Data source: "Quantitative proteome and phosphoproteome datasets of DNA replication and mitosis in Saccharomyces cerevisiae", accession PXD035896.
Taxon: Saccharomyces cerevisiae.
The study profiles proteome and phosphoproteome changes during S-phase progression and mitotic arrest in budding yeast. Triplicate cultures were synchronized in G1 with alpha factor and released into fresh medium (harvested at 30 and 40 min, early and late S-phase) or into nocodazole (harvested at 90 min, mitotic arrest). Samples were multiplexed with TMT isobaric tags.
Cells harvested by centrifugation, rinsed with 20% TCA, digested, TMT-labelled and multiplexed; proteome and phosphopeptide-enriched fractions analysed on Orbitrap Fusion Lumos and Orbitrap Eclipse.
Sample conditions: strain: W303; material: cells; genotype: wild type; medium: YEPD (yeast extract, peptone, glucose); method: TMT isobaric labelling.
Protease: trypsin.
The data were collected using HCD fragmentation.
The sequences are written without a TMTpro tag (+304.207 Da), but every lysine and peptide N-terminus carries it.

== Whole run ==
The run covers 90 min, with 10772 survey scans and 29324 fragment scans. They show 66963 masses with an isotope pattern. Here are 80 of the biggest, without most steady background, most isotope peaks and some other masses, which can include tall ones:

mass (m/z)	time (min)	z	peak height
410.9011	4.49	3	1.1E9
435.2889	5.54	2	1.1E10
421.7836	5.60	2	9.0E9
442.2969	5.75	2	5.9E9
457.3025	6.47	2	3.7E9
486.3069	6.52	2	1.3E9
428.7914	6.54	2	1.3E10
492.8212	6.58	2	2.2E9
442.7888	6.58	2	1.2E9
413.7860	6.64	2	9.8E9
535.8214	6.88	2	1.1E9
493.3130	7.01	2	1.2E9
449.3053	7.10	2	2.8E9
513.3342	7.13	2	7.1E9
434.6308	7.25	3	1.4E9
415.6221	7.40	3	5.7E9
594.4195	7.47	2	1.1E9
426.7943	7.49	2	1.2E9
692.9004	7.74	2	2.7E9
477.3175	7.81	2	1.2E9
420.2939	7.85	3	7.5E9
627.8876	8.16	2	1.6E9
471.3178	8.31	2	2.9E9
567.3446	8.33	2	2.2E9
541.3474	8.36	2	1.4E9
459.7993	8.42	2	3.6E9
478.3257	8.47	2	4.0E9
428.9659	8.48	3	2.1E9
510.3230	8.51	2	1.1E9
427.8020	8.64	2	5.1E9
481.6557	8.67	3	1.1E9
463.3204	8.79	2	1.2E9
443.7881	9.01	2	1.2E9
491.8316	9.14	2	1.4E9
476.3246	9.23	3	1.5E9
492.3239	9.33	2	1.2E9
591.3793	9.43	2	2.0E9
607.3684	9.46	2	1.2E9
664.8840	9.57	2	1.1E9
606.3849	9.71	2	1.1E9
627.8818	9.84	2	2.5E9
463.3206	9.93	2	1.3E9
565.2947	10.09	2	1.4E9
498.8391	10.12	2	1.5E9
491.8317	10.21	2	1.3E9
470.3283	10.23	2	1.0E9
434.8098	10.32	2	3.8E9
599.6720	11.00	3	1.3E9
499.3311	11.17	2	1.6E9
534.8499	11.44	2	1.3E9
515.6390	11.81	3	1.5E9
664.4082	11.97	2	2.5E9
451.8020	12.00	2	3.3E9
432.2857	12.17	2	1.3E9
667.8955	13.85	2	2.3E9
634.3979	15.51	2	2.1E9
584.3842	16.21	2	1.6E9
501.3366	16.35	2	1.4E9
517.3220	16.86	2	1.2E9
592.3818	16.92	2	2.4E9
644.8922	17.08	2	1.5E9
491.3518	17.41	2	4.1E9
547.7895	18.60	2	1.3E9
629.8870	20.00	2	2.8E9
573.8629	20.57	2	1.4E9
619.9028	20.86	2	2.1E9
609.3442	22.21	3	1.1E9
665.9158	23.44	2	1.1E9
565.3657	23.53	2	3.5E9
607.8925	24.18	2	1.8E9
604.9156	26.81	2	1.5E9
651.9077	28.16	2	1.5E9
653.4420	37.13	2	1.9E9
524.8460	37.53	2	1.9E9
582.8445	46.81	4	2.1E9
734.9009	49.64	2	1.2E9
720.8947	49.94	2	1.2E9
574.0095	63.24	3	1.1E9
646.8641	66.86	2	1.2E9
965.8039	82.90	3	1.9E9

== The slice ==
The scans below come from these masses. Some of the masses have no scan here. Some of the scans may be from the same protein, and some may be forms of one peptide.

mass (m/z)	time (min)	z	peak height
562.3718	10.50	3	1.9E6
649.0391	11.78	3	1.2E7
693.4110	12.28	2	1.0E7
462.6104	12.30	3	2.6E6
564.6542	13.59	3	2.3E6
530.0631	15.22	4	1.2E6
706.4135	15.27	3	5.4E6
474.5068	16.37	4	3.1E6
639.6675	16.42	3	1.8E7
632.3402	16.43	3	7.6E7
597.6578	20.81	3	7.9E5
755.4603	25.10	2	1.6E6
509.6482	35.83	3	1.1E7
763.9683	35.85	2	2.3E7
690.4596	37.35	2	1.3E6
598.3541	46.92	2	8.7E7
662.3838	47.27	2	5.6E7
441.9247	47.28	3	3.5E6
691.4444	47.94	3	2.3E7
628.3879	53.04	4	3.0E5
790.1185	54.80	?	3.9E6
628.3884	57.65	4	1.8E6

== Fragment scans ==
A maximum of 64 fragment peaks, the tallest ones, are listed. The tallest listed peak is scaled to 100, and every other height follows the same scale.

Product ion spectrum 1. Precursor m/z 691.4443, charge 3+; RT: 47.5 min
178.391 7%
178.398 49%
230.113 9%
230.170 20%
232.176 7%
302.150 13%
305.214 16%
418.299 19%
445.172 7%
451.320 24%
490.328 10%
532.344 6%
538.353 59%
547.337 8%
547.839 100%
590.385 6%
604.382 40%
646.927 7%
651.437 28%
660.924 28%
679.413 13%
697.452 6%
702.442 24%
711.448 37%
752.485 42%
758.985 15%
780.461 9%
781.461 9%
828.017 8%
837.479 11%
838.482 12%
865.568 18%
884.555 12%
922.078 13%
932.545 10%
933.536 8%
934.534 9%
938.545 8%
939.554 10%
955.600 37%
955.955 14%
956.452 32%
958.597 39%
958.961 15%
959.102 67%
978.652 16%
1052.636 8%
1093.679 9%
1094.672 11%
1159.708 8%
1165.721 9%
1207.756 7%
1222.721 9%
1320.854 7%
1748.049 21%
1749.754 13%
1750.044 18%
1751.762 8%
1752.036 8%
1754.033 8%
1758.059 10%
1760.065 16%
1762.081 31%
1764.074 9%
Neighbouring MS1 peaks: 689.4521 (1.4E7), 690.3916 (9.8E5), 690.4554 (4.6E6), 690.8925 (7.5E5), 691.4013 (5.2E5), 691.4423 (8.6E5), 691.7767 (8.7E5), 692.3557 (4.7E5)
Ranked matches:
1. LKEDILTISK, near certain, 99%
Source protein: Dynein light chain 1, cytoplasmic (DYN2, Q02647)
Matched peaks:
b4 2+	547.839
y2	538.353
y4	752.485
b5 2+	604.382
b7 2+	711.448
b6 2+	660.924
y3	651.437
y1	451.320
b7-H2O 2+	702.442
b1	418.299
y5	865.568
whole tag	305.214
y6	978.652
b8-H2O 2+	758.985
b4	1094.672
b3 2+	490.328
y8	1222.721
y7	1093.679
y9 2+	828.017
b5	1207.756

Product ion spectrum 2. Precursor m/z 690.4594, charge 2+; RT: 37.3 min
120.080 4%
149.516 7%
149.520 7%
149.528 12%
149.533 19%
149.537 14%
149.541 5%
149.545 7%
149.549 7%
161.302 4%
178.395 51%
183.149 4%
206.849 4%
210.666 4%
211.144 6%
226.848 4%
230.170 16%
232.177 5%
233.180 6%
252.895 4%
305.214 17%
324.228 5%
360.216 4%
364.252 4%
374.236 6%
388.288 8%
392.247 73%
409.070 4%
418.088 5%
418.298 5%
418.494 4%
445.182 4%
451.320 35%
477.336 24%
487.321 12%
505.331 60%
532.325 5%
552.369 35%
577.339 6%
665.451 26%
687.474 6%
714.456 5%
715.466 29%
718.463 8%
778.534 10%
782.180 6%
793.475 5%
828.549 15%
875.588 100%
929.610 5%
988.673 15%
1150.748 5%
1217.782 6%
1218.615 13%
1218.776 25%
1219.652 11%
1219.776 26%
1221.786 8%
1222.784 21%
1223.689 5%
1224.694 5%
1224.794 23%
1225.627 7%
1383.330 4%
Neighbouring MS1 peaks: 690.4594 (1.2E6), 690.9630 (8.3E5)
Ranked matches:
1. SIPIITK, very likely, 90%
Source protein: Protein MGA1 (MGA1, P53050)
Matched peaks:
y5	875.588
b1	392.247
b2	505.331
y1	451.320
y2	552.369
b4	715.466
y3	665.451
a2	477.336
whole tag	305.214
b5	828.549
y6	988.673
b2-H2O	487.321
y4	778.534
a4	687.474
IP internal	211.144
IPI internal	324.228
a1	364.252
IP-CO internal	183.149

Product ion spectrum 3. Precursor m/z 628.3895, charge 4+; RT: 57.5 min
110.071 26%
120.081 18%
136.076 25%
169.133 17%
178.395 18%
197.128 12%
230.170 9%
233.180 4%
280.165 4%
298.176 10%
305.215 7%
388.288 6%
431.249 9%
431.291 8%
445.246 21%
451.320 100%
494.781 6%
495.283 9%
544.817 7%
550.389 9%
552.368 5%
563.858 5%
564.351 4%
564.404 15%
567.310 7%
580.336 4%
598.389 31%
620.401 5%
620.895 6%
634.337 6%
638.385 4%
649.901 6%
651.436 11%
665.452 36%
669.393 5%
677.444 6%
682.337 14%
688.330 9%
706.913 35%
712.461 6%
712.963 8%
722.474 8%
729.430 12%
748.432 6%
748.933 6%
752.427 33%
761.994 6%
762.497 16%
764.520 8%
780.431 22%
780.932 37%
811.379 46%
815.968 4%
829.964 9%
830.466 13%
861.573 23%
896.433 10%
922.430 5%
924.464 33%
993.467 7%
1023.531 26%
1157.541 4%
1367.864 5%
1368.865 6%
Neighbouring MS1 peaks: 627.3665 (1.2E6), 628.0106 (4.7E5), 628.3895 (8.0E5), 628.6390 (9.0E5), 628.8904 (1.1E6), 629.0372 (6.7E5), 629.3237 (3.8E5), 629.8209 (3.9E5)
Ranked matches:
1. YGLNHVVALIENKK, near certain, 99%
Source protein: Large ribosomal subunit protein eL8A (RPL8A, P17076)
Matched peaks:
y1	451.320
b4	752.427
imm(H)	110.071
imm(Y)	136.076
b5 2+	445.246
y7 2+ M+1	712.963
whole tag	305.215
b6 2+	494.781
y8 2+	761.994
y7 2+	712.461
b11-NH3 2+	748.933
b11-H2O 2+	748.432
y5 2+	620.401
y4 2+	563.858
b3	638.385

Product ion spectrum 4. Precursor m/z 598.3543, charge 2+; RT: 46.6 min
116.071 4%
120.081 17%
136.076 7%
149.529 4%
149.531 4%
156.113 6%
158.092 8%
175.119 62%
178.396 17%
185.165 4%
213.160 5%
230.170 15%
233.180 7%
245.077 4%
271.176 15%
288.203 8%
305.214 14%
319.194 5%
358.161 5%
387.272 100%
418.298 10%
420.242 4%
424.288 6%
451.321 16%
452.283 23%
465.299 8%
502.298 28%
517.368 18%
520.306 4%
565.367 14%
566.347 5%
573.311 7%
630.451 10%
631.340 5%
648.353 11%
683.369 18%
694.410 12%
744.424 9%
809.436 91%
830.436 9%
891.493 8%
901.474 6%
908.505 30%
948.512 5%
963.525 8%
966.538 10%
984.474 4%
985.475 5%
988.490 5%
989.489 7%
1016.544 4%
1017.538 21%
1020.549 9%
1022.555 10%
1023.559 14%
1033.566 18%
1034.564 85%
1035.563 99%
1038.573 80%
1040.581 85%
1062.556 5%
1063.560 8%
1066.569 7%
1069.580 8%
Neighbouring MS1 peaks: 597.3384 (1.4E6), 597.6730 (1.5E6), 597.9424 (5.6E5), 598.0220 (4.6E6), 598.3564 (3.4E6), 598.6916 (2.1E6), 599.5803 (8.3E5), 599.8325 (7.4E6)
Ranked matches:
1. FIEDVLR, near certain, 99%
Source protein: Myosin light chain 1 (MLC1, P53141)
Matched peaks:
y3	387.272
b4	809.436
y1	175.119
b5	908.505
y4	502.298
b1	452.283
imm(F)	120.081
y2-NH3	271.176
whole tag	305.214
b2	565.367
b3	694.410
y6	744.424
y2	288.203
y1-NH3	158.092
a1	424.288
IED internal	358.161
y5	631.340

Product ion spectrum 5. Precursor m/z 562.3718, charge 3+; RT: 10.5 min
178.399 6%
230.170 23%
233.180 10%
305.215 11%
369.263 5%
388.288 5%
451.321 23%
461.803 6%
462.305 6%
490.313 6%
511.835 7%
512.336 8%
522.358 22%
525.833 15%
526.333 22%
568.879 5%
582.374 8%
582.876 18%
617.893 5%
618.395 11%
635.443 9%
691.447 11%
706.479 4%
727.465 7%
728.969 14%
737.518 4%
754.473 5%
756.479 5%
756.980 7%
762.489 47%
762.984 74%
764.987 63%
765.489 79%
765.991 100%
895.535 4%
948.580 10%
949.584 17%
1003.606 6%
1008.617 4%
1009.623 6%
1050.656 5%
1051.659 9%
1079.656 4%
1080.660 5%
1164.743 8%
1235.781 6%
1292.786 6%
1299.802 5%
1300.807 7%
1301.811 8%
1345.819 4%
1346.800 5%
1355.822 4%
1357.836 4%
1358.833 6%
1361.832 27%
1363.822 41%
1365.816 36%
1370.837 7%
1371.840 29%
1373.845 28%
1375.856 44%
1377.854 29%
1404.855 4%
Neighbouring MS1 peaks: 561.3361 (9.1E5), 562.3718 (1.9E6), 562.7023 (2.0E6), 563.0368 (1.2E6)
Ranked matches:
1. KGQGAIAK, very likely, 90%
Source protein: Myosin light chain 1 (MLC1, P53141)
Matched peaks:
y1	451.321
y2	522.358
b5 2+	525.833
whole tag	305.215
y7	948.580
y3	635.443
b6 2+	582.374
b3 2+ M+1	462.305
b4 2+	490.313
b3 2+	461.803
b1 2+	369.263
b5	1050.656
b7 2+	617.893
b1	737.518
y4	706.479

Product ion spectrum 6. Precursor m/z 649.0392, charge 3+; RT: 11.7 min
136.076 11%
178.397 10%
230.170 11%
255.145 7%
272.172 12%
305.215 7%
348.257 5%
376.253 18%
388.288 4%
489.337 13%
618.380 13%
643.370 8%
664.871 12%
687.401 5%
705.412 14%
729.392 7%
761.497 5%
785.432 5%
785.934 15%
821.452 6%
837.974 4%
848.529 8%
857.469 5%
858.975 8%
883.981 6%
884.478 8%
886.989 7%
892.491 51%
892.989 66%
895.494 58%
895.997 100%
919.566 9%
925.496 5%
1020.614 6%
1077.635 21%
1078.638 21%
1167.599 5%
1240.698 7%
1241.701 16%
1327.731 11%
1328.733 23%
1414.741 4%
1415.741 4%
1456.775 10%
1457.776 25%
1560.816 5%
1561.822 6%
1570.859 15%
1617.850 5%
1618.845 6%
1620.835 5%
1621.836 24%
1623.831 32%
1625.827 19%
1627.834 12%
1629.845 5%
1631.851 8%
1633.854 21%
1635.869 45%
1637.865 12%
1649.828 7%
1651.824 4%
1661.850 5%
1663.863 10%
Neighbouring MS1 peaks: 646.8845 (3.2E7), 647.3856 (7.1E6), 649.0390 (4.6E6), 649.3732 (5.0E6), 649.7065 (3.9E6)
Ranked matches:
1. AIESYGTASGKPR, near certain, 99%
Source protein: Peptidyl-prolyl cis-trans isomerase C, mitochondrial (CPR3, P25719)
Matched peaks:
y8 M+1	1078.638
y8	1077.635
b1	376.253
b4	705.412
b3	618.380
b2	489.337
y2	272.172
y10	1327.731
imm(Y)	136.076
y11	1456.775
y6	919.566
y5	848.529
precursor-NH3 3+	643.370
whole tag	305.215
y2-NH3	255.145
y9	1240.698
y7	1020.614
b4-H2O	687.401
a1	348.257
y12 2+	785.432
y4	761.497
b6	925.496

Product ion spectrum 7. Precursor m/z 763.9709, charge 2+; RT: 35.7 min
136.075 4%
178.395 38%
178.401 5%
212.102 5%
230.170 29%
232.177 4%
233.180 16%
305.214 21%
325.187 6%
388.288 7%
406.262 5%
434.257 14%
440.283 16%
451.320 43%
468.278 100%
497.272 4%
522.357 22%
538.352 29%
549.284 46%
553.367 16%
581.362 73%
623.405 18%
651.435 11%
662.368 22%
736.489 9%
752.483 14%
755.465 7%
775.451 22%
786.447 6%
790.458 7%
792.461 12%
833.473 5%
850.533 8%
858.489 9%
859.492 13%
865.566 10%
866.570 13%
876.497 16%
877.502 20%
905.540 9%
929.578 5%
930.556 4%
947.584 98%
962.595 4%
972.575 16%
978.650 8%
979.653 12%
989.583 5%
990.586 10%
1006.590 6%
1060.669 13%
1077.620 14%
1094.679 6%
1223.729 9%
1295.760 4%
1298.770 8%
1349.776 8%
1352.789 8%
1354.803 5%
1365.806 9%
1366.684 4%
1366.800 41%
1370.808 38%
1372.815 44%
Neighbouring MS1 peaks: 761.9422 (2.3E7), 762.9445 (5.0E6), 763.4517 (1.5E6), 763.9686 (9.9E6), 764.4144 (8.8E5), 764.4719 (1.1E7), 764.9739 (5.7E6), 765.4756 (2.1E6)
Relative to scan 1, the neutral mass is about 545.38 Da lighter. Recurring here: scan 1's y1, y2, y3, y4, y5 and y6. Moved by the same mass: scan 1's b4 to 549.284 (b2 here), b5 to 662.368 (b3 here).
Ranked matches:
1. EDILTISK, near certain, 99%
Source protein: Dynein light chain 1, cytoplasmic (DYN2, Q02647)
Matched peaks:
b2	549.284
y1	451.320
y2	538.352
b4	775.451
b3	662.368
whole tag	305.214
b5	876.497
b1	434.257
y4	752.483
y3	651.435
y5	865.566
b5-H2O	858.489
y6	978.650
b6	989.583
a1	406.262

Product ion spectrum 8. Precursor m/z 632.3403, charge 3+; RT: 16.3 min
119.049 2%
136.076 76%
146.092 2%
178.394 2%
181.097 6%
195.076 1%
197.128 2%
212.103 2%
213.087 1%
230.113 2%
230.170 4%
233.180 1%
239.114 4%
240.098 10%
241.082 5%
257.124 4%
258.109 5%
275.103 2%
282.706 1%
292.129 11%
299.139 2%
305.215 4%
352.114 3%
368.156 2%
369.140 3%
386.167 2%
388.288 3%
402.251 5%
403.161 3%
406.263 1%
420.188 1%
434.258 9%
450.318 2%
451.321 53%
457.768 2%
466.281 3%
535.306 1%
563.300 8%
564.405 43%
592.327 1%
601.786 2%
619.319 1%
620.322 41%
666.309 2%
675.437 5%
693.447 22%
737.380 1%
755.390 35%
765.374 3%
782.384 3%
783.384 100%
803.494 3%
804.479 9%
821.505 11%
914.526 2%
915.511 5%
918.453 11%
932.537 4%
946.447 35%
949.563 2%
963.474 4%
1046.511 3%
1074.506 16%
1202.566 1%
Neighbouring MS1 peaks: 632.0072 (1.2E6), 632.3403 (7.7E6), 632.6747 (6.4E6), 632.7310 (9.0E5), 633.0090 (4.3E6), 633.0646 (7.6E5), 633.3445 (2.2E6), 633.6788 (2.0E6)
Ranked matches:
1. EEGYYQQELK, near certain, 99%
Source protein: Tubulin-specific chaperone A (RBL2, P48606)
Matched peaks:
b4	783.384
imm(Y)	136.076
y1	451.321
y2	564.405
b3	620.322
a4	755.390
b5	946.447
y3	693.447
b6	1074.506
y4	821.505
a5	918.453
YQ internal	292.129
QE-H2O internal	240.098
y4-NH3	804.479
b1	434.258
b2	563.300
QE internal	258.109
y3-H2O	675.437
y4-H2O 2+	402.251
whole tag	305.215
y5-NH3	932.537
QQ internal	257.124
y5-H2O 2+	466.281
a6	1046.511
b4-H2O	765.374
y4-H2O	803.494
QQE-H2O internal	368.156
QE-CO internal	230.113
y5	949.563
QQE internal	386.167
b7	1202.566
YQQ internal	420.188
y2 2+	282.706
a2	535.306
a1	406.263
a3	592.327

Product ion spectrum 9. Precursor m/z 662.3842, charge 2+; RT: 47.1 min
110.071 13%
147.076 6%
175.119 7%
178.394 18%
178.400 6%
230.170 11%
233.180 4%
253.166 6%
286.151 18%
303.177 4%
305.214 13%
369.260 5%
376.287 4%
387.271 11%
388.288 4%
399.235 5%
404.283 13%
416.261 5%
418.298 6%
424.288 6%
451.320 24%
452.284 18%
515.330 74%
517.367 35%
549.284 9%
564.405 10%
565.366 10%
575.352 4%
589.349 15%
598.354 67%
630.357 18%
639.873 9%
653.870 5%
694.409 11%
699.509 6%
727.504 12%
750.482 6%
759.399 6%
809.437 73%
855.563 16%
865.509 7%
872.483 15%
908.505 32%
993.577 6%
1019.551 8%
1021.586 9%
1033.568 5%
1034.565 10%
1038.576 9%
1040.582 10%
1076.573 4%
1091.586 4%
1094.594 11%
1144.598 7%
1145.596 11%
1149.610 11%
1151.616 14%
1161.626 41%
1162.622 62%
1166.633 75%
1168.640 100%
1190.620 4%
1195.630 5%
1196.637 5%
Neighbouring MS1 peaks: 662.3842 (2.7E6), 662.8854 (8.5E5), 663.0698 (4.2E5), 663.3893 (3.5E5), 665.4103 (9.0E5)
Relative to scan 4, this peptide measures about 128.06 Da heavier. The peaks in common include that scan's b1, b2, b3, b4 and b5. Moved by the same mass: that scan's y1 to 303.177 (y2 here), y2 to 416.261 (y3 here), y3 to 515.330 (y4 here), y4 to 630.357 (y5 here), y5 to 759.399 (y6 here).
Ranked matches:
1. FIEDVLRQ, near certain, 99%
Source protein: Myosin light chain 1 (MLC1, P53141)
Matched peaks:
y4	515.330
b4	809.437
b5	908.505
y2-NH3	286.151
y5	630.357
b1	452.284
b7 2+	589.349
y7	872.483
whole tag	305.214
b3	694.409
b2	565.366
b6	1021.586
y6	759.399
y1	147.076
a1	424.288
VLR internal	369.260
y3	416.261
precursor-NH3 2+	653.870
y3-NH3	399.235
y2	303.177

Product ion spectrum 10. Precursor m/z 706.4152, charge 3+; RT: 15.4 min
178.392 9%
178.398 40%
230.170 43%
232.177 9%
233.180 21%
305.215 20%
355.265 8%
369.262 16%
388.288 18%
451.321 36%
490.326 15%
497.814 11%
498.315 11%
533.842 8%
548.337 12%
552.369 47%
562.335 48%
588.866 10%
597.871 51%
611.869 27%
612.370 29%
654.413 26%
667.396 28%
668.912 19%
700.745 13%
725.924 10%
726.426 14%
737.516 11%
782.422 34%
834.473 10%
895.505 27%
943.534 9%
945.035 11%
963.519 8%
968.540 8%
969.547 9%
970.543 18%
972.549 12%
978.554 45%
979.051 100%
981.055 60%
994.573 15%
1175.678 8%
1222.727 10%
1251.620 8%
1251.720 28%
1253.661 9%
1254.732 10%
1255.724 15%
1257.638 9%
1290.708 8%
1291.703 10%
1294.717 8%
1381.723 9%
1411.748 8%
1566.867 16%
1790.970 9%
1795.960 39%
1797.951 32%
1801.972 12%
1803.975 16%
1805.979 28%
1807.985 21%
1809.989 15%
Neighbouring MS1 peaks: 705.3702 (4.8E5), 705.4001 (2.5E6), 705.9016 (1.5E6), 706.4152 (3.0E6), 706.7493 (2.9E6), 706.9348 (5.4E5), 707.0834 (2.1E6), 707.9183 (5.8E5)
Ranked matches:
1. KQEEVLDDTK, near certain, 99%
Source protein: Tubulin-specific chaperone A (RBL2, P48606)
Matched peaks:
b4 2+	562.335
y2	552.369
y1	451.321
y4	782.422
b5 2+ M+1	612.370
y3	667.396
y5	895.505
b5 2+	611.869
whole tag	305.215
b1 2+	369.262
y6	994.573
b7 2+ M+1	726.426
precursor-NH3 3+	700.745
b3 2+ M+1	498.315
b3 2+	497.814
b1	737.516
b7 2+	725.924
b5	1222.727

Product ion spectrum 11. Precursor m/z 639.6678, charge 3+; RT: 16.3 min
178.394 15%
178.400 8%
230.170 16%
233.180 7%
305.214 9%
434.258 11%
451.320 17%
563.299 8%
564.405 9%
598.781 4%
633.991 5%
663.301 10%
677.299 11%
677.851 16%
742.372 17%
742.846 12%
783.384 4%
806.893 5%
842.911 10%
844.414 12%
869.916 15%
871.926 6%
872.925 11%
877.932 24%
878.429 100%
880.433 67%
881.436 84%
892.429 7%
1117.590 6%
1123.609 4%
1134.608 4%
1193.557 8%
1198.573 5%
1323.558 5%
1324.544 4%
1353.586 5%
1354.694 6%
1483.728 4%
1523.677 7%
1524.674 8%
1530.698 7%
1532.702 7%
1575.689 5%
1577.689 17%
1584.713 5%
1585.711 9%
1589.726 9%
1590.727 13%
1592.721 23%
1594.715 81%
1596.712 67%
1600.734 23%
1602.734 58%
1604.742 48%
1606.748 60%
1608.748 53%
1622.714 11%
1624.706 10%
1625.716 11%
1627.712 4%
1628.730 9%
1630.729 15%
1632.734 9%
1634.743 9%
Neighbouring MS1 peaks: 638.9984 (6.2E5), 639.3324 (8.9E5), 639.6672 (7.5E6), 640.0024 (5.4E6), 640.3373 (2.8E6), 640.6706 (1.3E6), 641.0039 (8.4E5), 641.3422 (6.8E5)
Ranked matches:
1. EEGYYQQELK with a sodium ion in place of a proton (+21.982 Da) (unlocalised), long shot, 25%
Source protein: Tubulin-specific chaperone A (RBL2, P48606), if the peptide is right
Matched peaks:
y9 2+	742.372
y1	451.320
y8 2+	677.851
b1	434.258
whole tag	305.214
y2	564.405
b2	563.299
y6-NH3	1117.590
y8	1354.694
b8	1353.586
precursor-NH3 3+	633.991
y6	1134.608
y9	1483.728
b4	783.384

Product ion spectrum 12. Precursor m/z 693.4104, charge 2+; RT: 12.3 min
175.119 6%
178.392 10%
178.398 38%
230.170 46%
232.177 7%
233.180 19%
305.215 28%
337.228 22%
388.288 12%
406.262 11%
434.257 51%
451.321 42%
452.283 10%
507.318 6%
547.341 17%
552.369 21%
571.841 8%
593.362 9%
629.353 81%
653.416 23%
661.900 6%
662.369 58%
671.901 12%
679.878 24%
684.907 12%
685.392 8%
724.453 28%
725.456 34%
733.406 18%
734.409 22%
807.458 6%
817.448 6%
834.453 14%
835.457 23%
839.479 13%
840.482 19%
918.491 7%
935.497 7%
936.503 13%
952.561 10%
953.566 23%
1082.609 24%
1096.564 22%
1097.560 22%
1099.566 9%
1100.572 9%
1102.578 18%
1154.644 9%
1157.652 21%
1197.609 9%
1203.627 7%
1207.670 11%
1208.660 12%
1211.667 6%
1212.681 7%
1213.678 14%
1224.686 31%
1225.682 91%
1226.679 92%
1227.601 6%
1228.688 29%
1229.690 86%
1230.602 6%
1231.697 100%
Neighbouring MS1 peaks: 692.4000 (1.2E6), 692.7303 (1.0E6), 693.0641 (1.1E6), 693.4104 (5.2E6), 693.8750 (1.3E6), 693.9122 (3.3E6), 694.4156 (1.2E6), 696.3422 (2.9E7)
Ranked matches:
1. ELDATTK, near certain, 99%
Source protein: Myosin light chain 1 (MLC1, P53141)
Matched peaks:
b3	662.369
b1	434.257
y1	451.321
whole tag	305.215
y4	724.453
y3	653.416
y2	552.369
b4	733.406
b2	547.341
b5	834.453
y5	839.479
a1	406.262
y6	952.561
b6	935.497

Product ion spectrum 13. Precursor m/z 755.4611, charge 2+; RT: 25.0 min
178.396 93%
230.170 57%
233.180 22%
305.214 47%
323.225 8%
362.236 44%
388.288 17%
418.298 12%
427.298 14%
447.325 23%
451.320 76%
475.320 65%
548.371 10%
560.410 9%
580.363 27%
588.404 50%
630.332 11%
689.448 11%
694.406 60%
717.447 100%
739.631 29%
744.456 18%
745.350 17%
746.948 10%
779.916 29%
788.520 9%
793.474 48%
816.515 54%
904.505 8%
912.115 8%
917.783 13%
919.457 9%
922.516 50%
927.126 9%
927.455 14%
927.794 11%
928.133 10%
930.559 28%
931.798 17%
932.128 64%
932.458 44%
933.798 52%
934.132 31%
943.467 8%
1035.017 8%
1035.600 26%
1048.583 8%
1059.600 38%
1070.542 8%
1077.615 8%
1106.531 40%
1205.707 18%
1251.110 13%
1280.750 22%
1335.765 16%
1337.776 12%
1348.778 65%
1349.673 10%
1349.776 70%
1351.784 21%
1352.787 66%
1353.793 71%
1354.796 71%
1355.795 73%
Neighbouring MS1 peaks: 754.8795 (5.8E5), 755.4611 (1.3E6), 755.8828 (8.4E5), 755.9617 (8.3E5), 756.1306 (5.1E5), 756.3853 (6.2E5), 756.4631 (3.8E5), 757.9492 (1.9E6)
Ranked matches:
1. GLIEVNEK, near certain, 99%
Source protein: Myosin light chain 1 (MLC1, P53141)
Matched peaks:
b4	717.447
y1	451.320
b2	475.320
y3	694.406
b5	816.515
y5	922.516
b3	588.404
y4	793.474
whole tag	305.214
b1	362.236
b7	1059.600
b6	930.559
y2	580.363
y6	1035.600
a2	447.325
a4	689.448
precursor-NH3 2+	746.948
a5	788.520
a3	560.410
y5-H2O	904.505

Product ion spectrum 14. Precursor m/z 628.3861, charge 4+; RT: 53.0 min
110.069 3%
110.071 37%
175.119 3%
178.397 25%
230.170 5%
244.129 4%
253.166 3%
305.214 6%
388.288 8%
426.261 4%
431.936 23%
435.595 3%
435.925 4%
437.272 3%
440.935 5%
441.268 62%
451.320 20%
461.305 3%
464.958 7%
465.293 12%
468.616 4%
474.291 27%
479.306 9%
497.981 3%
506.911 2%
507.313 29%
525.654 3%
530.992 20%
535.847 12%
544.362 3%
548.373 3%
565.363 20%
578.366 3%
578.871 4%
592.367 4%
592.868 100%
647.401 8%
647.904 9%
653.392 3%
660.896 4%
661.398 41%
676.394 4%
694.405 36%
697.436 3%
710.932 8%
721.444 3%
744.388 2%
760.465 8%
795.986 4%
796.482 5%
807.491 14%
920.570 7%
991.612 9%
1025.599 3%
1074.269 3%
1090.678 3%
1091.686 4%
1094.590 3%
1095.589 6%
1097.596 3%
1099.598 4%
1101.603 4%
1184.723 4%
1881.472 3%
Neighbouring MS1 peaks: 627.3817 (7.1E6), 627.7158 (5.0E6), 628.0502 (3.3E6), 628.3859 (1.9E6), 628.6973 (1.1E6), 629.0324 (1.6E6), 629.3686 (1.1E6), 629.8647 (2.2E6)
Ranked matches:
1. KYGLNHVVALIENK, near certain, 99%
Source protein: Large ribosomal subunit protein eL8A (RPL8A, P17076)
Matched peaks:
b5 2+	592.868
b6 3+	441.268
b6 2+	661.398
imm(H)	110.071
y3	694.405
b8 3+	507.313
b7 3+	474.291
y1	451.320
b9 3+	530.992
y2	565.363
y4	807.491
b4 2+	535.847
b3 2+	479.306
y6	991.612
b8 2+	760.465
b7 2+	710.932
y5	920.570
whole tag	305.214
b9 2+ M+1	796.482
b9 2+	795.986
y3-H2O	676.394
y7 M+1	1091.686
b5	1184.723
y7	1090.678

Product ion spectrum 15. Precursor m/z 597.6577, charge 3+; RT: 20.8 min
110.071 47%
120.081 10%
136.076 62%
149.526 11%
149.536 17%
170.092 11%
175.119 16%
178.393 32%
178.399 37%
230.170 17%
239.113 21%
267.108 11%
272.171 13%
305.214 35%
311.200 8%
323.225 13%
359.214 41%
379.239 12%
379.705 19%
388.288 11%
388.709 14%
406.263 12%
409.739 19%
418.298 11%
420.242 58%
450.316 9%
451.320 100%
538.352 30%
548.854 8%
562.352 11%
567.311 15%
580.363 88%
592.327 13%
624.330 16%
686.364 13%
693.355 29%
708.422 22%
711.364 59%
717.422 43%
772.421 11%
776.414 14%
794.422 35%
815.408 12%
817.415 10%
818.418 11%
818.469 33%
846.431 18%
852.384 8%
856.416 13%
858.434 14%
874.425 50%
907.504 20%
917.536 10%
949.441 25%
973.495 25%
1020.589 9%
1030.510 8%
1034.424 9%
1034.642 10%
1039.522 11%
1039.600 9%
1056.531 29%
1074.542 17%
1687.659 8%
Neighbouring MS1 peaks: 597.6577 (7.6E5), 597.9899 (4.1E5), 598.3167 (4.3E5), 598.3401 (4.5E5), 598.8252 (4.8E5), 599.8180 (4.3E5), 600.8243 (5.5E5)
Ranked matches:
1. N[+0.9840]FGSYVTHEK, near certain, 99%
Source protein: Dynein light chain 1, cytoplasmic (DYN2, Q02647)
Matched peaks:
y1	451.320
y2	580.363
imm(Y)	136.076
b4	711.364
b1	420.242
b5	874.425
imm(H)	110.071
y3	717.422
y3 2+	359.214
whole tag	305.214
y4	818.469
b4-H2O	693.355
b7-H2O	1056.531
b6	973.495
TH internal	239.113
y4 2+	409.739
a5	846.431
b7	1074.542
b3	624.330
b2	567.311
y9 2+	686.364
b5-H2O	856.416
HE internal	267.108
y2-H2O	562.352
imm(F)	120.081
y5	917.536

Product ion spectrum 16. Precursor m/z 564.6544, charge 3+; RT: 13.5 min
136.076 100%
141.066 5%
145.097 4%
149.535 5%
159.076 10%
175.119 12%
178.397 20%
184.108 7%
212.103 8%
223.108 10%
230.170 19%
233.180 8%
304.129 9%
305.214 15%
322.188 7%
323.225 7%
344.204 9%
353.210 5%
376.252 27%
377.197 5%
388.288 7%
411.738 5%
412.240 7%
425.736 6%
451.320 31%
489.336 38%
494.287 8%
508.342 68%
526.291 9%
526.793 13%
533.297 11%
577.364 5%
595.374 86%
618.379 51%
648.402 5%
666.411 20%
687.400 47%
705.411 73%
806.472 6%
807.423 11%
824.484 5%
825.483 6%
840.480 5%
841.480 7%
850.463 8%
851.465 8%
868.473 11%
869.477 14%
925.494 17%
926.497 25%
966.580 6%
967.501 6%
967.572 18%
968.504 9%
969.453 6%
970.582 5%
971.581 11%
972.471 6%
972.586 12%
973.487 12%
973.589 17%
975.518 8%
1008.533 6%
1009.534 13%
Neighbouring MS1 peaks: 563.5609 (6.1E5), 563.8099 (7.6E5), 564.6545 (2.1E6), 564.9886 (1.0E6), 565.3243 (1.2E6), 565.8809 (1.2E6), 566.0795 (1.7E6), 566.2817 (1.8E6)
Compared with scan 6, the neutral mass is about 253.15 Da lighter. Recurring here: that scan's b1, b2, b3, b4 and b6. Moved by the same mass: scan 6's y4 to 508.342 (y2 here), y5 to 595.374 (y3 here), y6 to 666.411 (y4 here), y8 to 824.484 (y6 here).
Ranked matches:
1. AIESYGTASGK, near certain, 99%
Source protein: Peptidyl-prolyl cis-trans isomerase C, mitochondrial (CPR3, P25719)
Matched peaks:
imm(Y)	136.076
y3	595.374
b4	705.411
y2	508.342
b3	618.379
b4-H2O	687.400
b2	489.336
y1	451.320
b1	376.252
y4	666.411
b6	925.494
whole tag	305.214
b5	868.473
GT internal	159.076
b5-H2O	850.463
y6-H2O	806.472
b7-H2O	1008.533
y4-H2O	648.402
y6	824.484
y3-H2O	577.364
GT-H2O internal	141.066
a5	840.480

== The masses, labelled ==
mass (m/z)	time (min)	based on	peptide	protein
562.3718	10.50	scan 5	KGQGAIAK	MLC1
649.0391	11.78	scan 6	AIESYGTASGKPR	CPR3
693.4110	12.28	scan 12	ELDATTK	MLC1
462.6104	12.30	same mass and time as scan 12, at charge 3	ELDATTK	MLC1
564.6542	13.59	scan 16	AIESYGTASGK	CPR3
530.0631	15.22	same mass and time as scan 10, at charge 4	KQEEVLDDTK	RBL2
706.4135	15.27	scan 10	KQEEVLDDTK	RBL2
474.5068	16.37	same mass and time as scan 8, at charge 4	EEGYYQQELK	RBL2
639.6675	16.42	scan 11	EEGYYQQELK and a sodium ion in place of a proton (+21.982 Da), position not fixed by the fragments (only a guess)	RBL2, if the peptide is right
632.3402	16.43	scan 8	EEGYYQQELK	RBL2
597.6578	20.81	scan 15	N[+0.9840]FGSYVTHEK	DYN2
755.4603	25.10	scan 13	GLIEVNEK	MLC1
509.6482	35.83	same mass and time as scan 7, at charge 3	EDILTISK	DYN2
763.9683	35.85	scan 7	EDILTISK	DYN2
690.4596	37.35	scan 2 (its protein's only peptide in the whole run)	SIPIITK	MGA1 (rests on one peptide)
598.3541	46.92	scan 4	FIEDVLR	MLC1
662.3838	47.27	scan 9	FIEDVLRQ	MLC1
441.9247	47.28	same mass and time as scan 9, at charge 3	FIEDVLRQ	MLC1
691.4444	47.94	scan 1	LKEDILTISK	DYN2
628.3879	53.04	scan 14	KYGLNHVVALIENK	RPL8A
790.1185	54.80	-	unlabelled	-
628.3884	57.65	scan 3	YGLNHVVALIENKK	RPL8A

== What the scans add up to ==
- Scans 1, 7 and 15: 3 peptides of Dynein light chain 1, cytoplasmic (DYN2, Q02647). These scans cover residues 20-29 and 64-73 of its 92 residues.
- Scans 3 and 14: 2 peptides of Large ribosomal subunit protein eL8A (RPL8A, P17076). These scans cover residues 133-147 of its 256 residues.
- Scans 4, 5, 9, 12 and 13: 5 peptides of Myosin light chain 1 (MLC1, P53141). These scans cover residues 17-24, 66-80 and 142-149 of its 149 residues.
- Scans 6 and 16: 2 peptides of Peptidyl-prolyl cis-trans isomerase C, mitochondrial (CPR3, P25719). These scans cover residues 159-171 of its 182 residues.
- Scans 8 and 10: 2 peptides of Tubulin-specific chaperone A (RBL2, P48606). These scans cover residues 19-28 and 50-59 of its 106 residues. Scan 11 may belong here too.